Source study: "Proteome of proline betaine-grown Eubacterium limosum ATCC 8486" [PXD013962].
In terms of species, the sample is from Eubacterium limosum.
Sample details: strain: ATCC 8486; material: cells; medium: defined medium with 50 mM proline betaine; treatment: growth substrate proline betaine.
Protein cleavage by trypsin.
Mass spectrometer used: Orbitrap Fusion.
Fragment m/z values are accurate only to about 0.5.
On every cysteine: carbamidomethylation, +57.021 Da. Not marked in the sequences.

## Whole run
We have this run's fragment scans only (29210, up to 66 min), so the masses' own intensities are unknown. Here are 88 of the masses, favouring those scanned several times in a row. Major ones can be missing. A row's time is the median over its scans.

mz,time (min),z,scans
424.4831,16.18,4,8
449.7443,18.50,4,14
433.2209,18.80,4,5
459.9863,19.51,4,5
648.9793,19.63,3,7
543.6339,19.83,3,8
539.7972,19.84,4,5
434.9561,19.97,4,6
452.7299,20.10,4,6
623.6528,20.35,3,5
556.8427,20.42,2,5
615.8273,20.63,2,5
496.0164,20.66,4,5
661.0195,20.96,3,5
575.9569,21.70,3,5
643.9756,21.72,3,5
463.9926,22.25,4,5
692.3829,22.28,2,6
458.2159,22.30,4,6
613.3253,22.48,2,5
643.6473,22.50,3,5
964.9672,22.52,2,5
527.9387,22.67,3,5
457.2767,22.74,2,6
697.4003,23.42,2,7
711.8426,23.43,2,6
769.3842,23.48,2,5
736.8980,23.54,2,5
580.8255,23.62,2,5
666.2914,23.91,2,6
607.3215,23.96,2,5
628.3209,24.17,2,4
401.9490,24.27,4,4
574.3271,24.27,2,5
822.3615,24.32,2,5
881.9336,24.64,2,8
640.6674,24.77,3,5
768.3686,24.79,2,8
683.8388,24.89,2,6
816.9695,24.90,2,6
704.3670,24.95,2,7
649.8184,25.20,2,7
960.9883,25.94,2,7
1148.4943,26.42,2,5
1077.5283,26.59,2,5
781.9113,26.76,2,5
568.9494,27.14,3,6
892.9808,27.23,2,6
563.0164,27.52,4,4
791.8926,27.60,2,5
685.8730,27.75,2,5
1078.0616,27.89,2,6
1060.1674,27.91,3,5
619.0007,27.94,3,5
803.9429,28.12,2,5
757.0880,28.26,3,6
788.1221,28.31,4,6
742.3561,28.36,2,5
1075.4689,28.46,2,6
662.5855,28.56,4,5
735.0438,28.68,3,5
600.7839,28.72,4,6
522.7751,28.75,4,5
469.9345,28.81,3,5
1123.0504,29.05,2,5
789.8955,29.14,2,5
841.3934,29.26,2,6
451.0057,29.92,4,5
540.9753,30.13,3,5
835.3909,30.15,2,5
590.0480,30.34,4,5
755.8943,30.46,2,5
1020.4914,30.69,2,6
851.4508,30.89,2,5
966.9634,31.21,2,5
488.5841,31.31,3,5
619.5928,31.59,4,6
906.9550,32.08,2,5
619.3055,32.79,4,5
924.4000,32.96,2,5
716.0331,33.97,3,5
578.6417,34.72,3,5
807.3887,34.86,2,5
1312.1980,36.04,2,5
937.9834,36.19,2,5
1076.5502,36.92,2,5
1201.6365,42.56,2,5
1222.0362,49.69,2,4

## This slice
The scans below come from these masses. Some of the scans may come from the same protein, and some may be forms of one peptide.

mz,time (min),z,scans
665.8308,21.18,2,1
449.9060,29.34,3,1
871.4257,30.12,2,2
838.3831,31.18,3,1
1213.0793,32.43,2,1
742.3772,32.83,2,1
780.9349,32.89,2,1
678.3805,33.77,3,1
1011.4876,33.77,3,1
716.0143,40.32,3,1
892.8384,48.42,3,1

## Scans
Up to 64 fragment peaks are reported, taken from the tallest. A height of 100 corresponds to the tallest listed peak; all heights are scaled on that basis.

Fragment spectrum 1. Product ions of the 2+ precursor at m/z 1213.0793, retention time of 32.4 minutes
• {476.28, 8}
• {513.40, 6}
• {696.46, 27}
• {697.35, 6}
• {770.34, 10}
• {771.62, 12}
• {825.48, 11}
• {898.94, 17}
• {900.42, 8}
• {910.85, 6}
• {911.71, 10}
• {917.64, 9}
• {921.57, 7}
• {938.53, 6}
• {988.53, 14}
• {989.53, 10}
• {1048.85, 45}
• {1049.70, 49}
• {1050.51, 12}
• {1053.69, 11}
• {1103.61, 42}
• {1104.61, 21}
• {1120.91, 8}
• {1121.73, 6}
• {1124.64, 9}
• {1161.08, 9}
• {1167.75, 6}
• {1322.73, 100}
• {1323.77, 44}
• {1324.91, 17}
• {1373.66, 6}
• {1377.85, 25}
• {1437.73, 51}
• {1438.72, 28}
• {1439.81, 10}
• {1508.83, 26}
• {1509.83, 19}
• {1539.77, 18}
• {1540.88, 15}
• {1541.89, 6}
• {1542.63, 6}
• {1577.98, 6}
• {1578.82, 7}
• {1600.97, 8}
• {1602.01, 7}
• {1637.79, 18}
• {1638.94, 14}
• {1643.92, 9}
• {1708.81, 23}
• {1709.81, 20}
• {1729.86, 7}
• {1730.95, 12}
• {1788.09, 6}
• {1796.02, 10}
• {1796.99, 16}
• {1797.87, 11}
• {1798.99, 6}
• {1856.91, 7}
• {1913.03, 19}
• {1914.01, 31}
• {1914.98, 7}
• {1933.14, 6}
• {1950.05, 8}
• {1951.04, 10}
Proposed peptides:
#1 LAQSIGFAEADPTADIEGYDVSR - secure
Peaks accounted for: 476.28 = y4, 696.46 = y6, 825.48 = y7, 938.53 = y8, 1053.69 = y9, 1124.64 = y10, 1322.73 = y12, 1437.73 = y13, 1508.83 = y14, 1637.79 = y15, 1708.81 = y16, 1913.03 = y18, 513.40 = b5, 917.64 = b9, 988.53 = b10, 1103.61 = b11, 1600.97 = b16, 1729.86 = b17, 1950.05 = b19, 921.57 = y8-NH3, 771.62 = b8-NH3, 900.42 = b9-NH3, 697.35 = y6 iso1, 989.53 = b10 iso1, 1104.61 = b11 iso1, 1323.77 = y12 iso1, 1438.72 = y13 iso1, 1509.83 = y14 iso1, 1602.01 = b16 iso1, 1638.94 = y15 iso1, 1709.81 = y16 iso1, 1951.04 = b19 iso1

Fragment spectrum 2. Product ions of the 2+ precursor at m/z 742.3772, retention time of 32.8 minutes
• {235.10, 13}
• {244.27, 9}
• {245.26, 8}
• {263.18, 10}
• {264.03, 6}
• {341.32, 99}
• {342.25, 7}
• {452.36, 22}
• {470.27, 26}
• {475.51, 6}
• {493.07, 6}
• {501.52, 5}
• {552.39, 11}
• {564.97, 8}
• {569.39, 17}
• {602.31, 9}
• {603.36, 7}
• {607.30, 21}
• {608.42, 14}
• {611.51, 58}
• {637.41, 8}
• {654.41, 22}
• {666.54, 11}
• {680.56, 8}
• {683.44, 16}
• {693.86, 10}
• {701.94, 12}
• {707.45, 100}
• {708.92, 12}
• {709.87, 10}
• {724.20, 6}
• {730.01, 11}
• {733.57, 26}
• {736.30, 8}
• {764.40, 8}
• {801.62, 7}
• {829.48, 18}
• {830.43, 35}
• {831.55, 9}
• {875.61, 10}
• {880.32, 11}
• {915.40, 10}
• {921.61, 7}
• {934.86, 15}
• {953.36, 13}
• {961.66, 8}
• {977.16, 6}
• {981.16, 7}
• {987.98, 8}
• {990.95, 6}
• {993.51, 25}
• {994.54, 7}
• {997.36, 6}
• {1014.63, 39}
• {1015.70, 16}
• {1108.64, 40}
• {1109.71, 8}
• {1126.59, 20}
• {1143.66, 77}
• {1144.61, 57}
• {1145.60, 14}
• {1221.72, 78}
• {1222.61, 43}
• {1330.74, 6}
Proposed peptides:
#1 YVLDYFNVEPPK - secure
Peaks accounted for: 244.27 = y2, 341.32 = y3, 470.27 = y4, 569.39 = y5, 683.44 = y6, 830.43 = y7, 993.51 = y8, 1108.64 = y9, 1221.72 = y10, 611.51 = y10++, 263.18 = b2, 654.41 = b5, 801.62 = b6, 915.40 = b7, 1014.63 = b8, 1143.66 = b9, 452.36 = y4-H2O, 552.39 = y5-NH3, 637.41 = b5-NH3, 1126.59 = b9-NH3, 235.10 = a2, 733.57 = parent-H2O++, 831.55 = y7 iso1, 994.54 = y8 iso1, 1015.70 = b8 iso1, 1109.71 = y9 iso1, 1144.61 = b9 iso1, 1222.61 = y10 iso1

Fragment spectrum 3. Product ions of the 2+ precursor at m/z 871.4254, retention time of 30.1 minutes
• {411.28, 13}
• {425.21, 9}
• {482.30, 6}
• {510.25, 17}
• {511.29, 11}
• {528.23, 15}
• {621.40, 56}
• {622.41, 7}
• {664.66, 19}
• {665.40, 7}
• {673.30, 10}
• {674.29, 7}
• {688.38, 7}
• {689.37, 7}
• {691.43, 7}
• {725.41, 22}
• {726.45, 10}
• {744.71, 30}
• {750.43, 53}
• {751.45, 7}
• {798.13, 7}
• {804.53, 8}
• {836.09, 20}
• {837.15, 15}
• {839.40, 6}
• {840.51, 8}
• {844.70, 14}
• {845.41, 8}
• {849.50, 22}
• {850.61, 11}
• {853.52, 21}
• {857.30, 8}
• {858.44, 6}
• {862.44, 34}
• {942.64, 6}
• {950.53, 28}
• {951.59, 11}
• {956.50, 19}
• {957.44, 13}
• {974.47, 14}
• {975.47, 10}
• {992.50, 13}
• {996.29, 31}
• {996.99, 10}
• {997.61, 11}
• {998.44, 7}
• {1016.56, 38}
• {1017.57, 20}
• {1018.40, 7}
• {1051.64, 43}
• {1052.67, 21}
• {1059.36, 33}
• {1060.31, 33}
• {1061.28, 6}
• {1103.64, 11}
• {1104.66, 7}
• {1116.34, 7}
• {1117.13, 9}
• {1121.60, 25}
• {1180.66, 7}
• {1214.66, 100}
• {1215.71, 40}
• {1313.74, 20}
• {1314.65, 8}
Proposed peptides:
#1 EGNQVYTTVEPVMFK - secure
Peaks accounted for: 425.21 = y3, 621.40 = y5, 750.43 = y6, 849.50 = y7, 950.53 = y8, 1051.64 = y9, 1214.66 = y10, 1313.74 = y11, 528.23 = b5, 691.43 = b6, 992.50 = b9, 1121.60 = b10, 798.13 = y14-H2O++, 411.28 = b4-H2O, 510.25 = b5-H2O, 673.30 = b6-H2O, 974.47 = b9-H2O, 1103.64 = b10-H2O, 862.44 = parent-H2O++, 622.41 = y5 iso1, 751.45 = y6 iso1, 850.61 = y7 iso1, 951.59 = y8 iso1, 1052.67 = y9 iso1, 1215.71 = y10 iso1, 1314.65 = y11 iso1

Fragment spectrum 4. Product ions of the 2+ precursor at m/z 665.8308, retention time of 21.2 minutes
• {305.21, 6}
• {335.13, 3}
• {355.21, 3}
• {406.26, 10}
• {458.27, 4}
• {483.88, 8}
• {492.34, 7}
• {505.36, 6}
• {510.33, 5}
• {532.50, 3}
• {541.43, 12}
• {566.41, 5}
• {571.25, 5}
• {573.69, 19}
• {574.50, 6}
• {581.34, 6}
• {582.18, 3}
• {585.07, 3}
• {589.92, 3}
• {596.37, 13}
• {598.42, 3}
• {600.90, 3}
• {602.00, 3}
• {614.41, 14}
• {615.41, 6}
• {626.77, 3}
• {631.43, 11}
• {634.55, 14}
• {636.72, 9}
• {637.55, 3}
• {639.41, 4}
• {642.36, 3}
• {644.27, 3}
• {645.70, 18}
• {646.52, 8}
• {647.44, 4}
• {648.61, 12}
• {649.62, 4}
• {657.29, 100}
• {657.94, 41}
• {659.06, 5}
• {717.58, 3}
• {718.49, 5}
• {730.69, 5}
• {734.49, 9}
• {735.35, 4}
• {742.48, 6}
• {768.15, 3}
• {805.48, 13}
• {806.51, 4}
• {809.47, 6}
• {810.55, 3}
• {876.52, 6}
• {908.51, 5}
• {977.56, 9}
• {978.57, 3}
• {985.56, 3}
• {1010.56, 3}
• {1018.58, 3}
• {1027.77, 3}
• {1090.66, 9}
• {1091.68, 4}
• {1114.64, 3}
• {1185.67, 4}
Proposed peptides:
#1 QALGNENVVACR - secure
Peaks accounted for: 335.13 = y2, 406.26 = y3, 505.36 = y4, 718.49 = y6, 1018.58 = y9, 1114.64 = y10-NH3, 1185.67 = y11-NH3, 596.37 = b6-NH3, 809.47 = b8-NH3, 908.51 = b9-NH3, 657.29 = parent-H2O++, 810.55 = b8-NH3 iso1

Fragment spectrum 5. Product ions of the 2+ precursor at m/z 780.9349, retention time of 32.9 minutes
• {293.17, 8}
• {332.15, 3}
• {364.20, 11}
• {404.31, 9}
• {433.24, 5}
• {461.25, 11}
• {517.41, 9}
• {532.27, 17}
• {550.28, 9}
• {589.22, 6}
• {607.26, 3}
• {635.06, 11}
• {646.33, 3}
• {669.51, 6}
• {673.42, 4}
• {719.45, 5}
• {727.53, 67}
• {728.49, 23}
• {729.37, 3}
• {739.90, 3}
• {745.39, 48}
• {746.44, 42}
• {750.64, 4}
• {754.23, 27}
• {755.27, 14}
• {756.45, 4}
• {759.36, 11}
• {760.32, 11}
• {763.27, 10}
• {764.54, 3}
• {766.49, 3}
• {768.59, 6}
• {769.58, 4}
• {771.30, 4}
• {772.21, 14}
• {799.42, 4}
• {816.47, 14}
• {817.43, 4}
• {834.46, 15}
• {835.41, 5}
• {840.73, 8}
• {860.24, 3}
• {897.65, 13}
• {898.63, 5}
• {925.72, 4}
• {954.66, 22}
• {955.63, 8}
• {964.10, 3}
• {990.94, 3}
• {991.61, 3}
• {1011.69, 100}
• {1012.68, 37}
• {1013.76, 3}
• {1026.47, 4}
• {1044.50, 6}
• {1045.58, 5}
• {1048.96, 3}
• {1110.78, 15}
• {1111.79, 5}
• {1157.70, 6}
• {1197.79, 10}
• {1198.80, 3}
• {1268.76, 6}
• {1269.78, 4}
Proposed peptides:
#1 YEASVGGGIPIIGSLK - secure
Peaks accounted for: 404.31 = y4, 517.41 = y5, 727.53 = y7, 840.73 = y8, 897.65 = y9, 954.66 = y10, 1011.69 = y11, 1110.78 = y12, 1197.79 = y13, 1268.76 = y14, 635.06 = y14++, 293.17 = b2, 364.20 = b3, 550.28 = b5, 607.26 = b6, 834.46 = b9, 1044.50 = b11, 1157.70 = b12, 433.24 = b4-H2O, 532.27 = b5-H2O, 646.33 = b7-H2O, 816.47 = b9-H2O, 772.21 = parent-H2O++, 728.49 = y7 iso1, 817.43 = b9-H2O iso1, 835.41 = b9 iso1, 898.63 = y9 iso1, 955.63 = y10 iso1, 1012.68 = y11 iso1, 1045.58 = b11 iso1, 1111.79 = y12 iso1, 1198.80 = y13 iso1, 1269.78 = y14 iso1

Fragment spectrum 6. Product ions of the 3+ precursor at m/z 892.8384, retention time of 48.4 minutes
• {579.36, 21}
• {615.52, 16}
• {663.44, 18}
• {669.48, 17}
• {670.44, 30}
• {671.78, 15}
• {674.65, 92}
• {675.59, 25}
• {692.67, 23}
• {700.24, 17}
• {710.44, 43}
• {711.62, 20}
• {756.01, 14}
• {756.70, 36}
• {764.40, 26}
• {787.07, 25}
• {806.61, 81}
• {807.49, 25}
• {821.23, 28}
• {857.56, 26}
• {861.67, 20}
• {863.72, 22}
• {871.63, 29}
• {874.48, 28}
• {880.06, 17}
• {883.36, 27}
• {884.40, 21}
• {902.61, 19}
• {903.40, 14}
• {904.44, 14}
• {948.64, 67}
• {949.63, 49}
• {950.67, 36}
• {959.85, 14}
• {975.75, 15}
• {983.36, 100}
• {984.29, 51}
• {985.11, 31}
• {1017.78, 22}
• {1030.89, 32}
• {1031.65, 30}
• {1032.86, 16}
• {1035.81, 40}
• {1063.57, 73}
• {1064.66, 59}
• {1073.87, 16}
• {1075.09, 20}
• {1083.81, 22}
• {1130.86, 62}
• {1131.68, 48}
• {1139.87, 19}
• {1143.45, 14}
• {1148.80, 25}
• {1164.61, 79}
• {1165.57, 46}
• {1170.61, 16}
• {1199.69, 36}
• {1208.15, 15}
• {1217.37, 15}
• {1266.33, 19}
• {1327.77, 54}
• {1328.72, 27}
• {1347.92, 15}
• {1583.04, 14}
Proposed peptides:
#1 LLGIISLPDIIQAYTDPYVESILK picked at isotope +2 - probable
Peaks accounted for: 948.64 = y8, 1063.57 = y9, 1164.61 = y10, 1327.77 = y11, 700.24 = y12++, 983.36 = y17++, 1139.87 = y20++, 710.44 = b7, 1035.81 = b10, 1148.80 = b11, 1347.92 = b13, 674.65 = b13++, 756.01 = b14++, 806.61 = b15++, 1208.15 = b22++, 670.44 = y6-H2O, 579.36 = b6-H2O, 1130.86 = b11-H2O or y20-H2O++, 711.62 = b7 iso1, 949.63 = y8 iso1, 1064.66 = y9 iso1, 1165.57 = y10 iso1, 1328.72 = y11 iso1

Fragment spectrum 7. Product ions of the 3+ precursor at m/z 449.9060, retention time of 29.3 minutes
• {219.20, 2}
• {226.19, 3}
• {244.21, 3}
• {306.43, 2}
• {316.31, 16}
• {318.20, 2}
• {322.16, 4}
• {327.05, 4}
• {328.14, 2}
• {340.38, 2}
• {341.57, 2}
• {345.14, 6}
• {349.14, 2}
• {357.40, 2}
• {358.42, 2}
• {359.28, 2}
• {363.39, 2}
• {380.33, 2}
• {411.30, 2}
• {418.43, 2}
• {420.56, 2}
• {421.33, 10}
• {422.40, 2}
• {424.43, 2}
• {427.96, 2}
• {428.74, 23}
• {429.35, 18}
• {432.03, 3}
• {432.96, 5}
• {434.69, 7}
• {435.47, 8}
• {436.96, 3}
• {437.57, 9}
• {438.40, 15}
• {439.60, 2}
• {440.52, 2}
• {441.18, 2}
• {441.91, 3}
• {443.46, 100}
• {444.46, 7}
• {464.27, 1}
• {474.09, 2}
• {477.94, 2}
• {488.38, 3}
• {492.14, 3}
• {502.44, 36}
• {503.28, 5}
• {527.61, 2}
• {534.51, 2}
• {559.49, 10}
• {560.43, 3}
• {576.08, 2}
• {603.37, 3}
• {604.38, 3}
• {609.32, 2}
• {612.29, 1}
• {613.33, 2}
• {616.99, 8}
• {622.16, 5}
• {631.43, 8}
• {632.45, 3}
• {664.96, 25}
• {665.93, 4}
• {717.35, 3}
Proposed peptides:
#1 DN[+0.9840]NFPKPLVFR - uncertain
#2 DNN[+0.9840]FPKPLVFR - uncertain
Positional isomers that this scan does not fully resolve.
Peaks accounted for (first sequence): 322.16 = y2, 421.33 = y3, 534.51 = y4, 631.43 = y5, 316.31 = y5++, 428.74 = y7++, 502.44 = y8++, 559.49 = y9++, 345.14 = b3, 492.14 = b4, 717.35 = b6, 422.40 = y3 iso1, 632.45 = y5 iso1

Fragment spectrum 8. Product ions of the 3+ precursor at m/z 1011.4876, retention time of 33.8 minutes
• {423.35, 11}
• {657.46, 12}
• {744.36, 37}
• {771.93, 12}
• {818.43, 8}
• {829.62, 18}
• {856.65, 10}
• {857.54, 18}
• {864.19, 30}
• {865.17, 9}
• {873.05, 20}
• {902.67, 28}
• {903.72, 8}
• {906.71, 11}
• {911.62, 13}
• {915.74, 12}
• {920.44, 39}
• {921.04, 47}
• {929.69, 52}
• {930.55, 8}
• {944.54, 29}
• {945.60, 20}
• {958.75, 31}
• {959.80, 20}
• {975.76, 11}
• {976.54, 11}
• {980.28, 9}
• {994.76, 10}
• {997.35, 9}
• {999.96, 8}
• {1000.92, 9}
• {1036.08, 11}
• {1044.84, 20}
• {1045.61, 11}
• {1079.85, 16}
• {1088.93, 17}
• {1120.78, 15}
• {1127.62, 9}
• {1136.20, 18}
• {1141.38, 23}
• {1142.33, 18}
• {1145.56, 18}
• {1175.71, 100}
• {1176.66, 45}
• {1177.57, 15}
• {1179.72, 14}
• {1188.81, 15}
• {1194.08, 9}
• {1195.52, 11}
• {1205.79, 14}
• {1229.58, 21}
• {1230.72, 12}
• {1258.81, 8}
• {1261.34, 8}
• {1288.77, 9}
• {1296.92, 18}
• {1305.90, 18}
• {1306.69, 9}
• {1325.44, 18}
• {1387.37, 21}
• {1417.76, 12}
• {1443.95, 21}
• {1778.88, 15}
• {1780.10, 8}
Proposed peptides:
#1 AQAIYVFGHQNPDTDSICASLSYAYLK - secure
Peaks accounted for: 423.35 = y3, 657.46 = y5, 744.36 = y6, 857.54 = y7, 944.54 = y8, 1175.71 = y10, 1288.77 = y11, 902.67 = y16++, 1120.78 = y20++, 1194.08 = y21++, 1325.44 = y23++, 1229.58 = b11, 771.93 = b14++, 873.05 = b16++, 929.69 = b17++, 1088.93 = b20++, 1188.81 = b22++, 1305.90 = b24++, 1387.37 = b25++, 1443.95 = b26++, 864.19 = b16-H2O++, 920.44 = b17-H2O++, 1036.08 = b19-H2O++, 1136.20 = b21-H2O++, 1179.72 = b22-H2O++, 1261.34 = b23-H2O++, 829.62 = b15++ or y22+++, 945.60 = y8 iso1, 1176.66 = y10 iso1, 1230.72 = b11 iso1

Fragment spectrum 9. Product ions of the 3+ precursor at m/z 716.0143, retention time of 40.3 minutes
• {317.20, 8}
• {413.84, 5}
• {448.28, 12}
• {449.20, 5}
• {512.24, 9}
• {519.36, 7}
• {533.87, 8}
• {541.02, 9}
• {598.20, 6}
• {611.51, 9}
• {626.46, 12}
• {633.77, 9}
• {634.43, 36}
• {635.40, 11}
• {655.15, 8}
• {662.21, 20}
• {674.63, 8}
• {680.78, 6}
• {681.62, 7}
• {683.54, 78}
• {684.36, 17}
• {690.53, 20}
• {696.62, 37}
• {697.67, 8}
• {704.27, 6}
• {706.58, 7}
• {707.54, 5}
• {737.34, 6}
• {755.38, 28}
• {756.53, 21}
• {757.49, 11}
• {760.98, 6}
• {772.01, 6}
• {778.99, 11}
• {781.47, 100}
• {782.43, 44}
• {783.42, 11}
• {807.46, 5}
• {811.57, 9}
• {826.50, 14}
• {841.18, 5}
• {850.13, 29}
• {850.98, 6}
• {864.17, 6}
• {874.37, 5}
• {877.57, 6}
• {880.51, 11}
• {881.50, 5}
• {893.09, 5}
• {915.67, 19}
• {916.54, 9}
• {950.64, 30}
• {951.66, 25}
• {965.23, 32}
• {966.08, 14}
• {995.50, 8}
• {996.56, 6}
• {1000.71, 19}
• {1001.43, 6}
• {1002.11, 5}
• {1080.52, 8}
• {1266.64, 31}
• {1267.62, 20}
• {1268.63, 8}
Proposed peptides:
#1 VFFMTEPVEADVFDAMVAK - secure
Peaks accounted for: 317.20 = y3, 448.28 = y4, 519.36 = y5, 634.43 = y6, 781.47 = y7, 880.51 = y8, 995.50 = y9, 533.87 = y10++, 696.62 = y13++, 760.98 = y14++, 811.57 = y15++, 950.64 = y17++, 626.46 = b5, 755.38 = b6, 1080.52 = b9, 541.02 = b9++, 1266.64 = b11, 633.77 = b11++, 683.54 = b12++, 850.13 = b15++, 915.67 = b16++, 965.23 = b17++, 1000.71 = b18++, 737.34 = b6-H2O, 449.20 = y4 iso1, 635.40 = y6 iso1, 782.43 = y7 iso1, 881.50 = y8 iso1, 996.56 = y9 iso1, 1267.62 = b11 iso1

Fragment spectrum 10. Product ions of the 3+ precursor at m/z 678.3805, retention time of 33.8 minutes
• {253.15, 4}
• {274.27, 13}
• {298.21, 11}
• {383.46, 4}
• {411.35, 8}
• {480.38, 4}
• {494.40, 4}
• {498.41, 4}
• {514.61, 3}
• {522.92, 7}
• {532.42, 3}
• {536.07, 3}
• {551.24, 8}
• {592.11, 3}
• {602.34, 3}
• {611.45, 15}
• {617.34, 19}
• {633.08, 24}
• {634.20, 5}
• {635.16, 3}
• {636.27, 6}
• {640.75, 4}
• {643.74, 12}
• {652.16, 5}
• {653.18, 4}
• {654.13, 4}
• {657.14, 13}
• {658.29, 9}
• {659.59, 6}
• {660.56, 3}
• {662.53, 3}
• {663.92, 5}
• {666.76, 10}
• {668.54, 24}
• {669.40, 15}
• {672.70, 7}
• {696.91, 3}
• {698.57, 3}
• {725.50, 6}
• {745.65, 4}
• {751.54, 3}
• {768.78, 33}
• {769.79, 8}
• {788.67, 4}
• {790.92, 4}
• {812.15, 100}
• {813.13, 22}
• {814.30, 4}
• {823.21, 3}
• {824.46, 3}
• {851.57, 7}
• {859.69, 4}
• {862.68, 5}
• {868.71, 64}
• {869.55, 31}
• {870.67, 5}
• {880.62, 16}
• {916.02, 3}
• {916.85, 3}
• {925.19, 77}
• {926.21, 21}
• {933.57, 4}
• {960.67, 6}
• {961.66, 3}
Proposed peptides:
#1 LAILSSLAYGGIIKDEDVR - secure
Peaks accounted for: 274.27 = y2, 522.92 = y9++, 551.24 = y10++, 633.08 = y11++, 668.54 = y12++, 768.78 = y14++, 812.15 = y15++, 868.71 = y16++, 925.19 = y17++, 617.34 = y17+++, 960.67 = y18++, 298.21 = b3, 411.35 = b4, 498.41 = b5, 698.57 = b7, 880.62 = b17++, 480.38 = b5-H2O, 751.54 = b8-H2O

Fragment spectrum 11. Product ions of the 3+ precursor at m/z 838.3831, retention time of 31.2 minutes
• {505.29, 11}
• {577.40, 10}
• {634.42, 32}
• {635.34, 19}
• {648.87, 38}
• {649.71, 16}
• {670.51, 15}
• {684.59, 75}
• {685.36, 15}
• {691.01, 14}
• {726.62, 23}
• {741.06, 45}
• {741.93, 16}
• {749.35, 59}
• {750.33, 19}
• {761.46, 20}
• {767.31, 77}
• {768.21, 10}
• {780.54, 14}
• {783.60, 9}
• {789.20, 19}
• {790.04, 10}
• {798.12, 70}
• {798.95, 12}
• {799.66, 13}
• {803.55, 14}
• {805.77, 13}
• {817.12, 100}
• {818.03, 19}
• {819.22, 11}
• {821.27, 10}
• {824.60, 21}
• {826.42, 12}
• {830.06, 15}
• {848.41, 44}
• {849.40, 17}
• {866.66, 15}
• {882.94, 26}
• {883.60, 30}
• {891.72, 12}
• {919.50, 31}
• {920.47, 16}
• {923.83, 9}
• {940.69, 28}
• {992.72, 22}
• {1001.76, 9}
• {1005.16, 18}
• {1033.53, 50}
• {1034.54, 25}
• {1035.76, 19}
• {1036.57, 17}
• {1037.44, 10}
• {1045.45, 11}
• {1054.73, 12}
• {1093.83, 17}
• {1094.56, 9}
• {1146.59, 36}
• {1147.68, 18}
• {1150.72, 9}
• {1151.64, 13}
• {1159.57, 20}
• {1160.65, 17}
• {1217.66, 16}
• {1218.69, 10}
Proposed peptides:
#1 VDIDSHDTFEHALNAVDEVCAR - secure
Peaks accounted for: 505.29 = y4, 634.42 = y5, 749.35 = y6, 848.41 = y7, 919.50 = y8, 1033.53 = y9, 1146.59 = y10, 1217.66 = y11, 866.66 = y15++, 992.72 = y17++, 1093.83 = y19++, 767.31 = y20+++, 1159.57 = b10, 648.87 = b11++, 684.59 = b12++, 741.06 = b13++, 798.12 = b14++, 882.94 = b16++, 940.69 = b17++, 1005.16 = b18++, 1054.73 = b19++, 824.60 = b15-H2O++, 750.33 = y6 iso1, 849.40 = y7 iso1, 920.47 = y8 iso1, 1034.54 = y9 iso1, 1147.68 = y10 iso1, 1160.65 = b10 iso1, 1218.69 = y11 iso1

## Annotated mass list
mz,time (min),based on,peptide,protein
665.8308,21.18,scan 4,QALGNENVVACR,inorganic diphosphatase (A0AAC9W335)
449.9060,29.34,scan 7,DN[+0.9840]NFPKPLVFR (site uncertain),Homoserine dehydrogenase (A0AAC9W3X8)
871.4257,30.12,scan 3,EGNQVYTTVEPVMFK,Homoserine dehydrogenase (A0AAC9W3X8)
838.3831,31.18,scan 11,VDIDSHDTFEHALNAVDEVCAR,Homoserine dehydrogenase (A0AAC9W3X8)
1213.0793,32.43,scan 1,LAQSIGFAEADPTADIEGYDVSR,Homoserine dehydrogenase (A0AAC9W3X8)
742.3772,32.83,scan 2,YVLDYFNVEPPK,inorganic diphosphatase (A0AAC9W335)
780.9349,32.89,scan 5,YEASVGGGIPIIGSLK,Homoserine dehydrogenase (A0AAC9W3X8)
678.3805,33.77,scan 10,LAILSSLAYGGIIKDEDVR,Homoserine dehydrogenase (A0AAC9W3X8)
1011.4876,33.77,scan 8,AQAIYVFGHQNPDTDSICASLSYAYLK,inorganic diphosphatase (A0AAC9W335)
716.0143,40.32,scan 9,VFFMTEPVEADVFDAMVAK,Homoserine dehydrogenase (A0AAC9W3X8)
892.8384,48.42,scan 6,LLGIISLPDIIQAYTDPYVESILK picked at isotope +2,inorganic diphosphatase (A0AAC9W335)

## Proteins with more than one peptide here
- Scans 1, 3, 5, 7, 9, 10 and 11: 7 peptides of Homoserine dehydrogenase (B2M23_13935, A0AAC9W3X8). These scans cover residues 125-140, 179-201, 203-221, 253-267, 321-331, 350-371 and 381-399 of its 414 residues.
- Scans 2, 4, 6 and 8: 4 peptides of inorganic diphosphatase (B2M23_08255, A0AAC9W335). These scans cover residues 2-40, 50-61 and 111-134 of its 540 residues.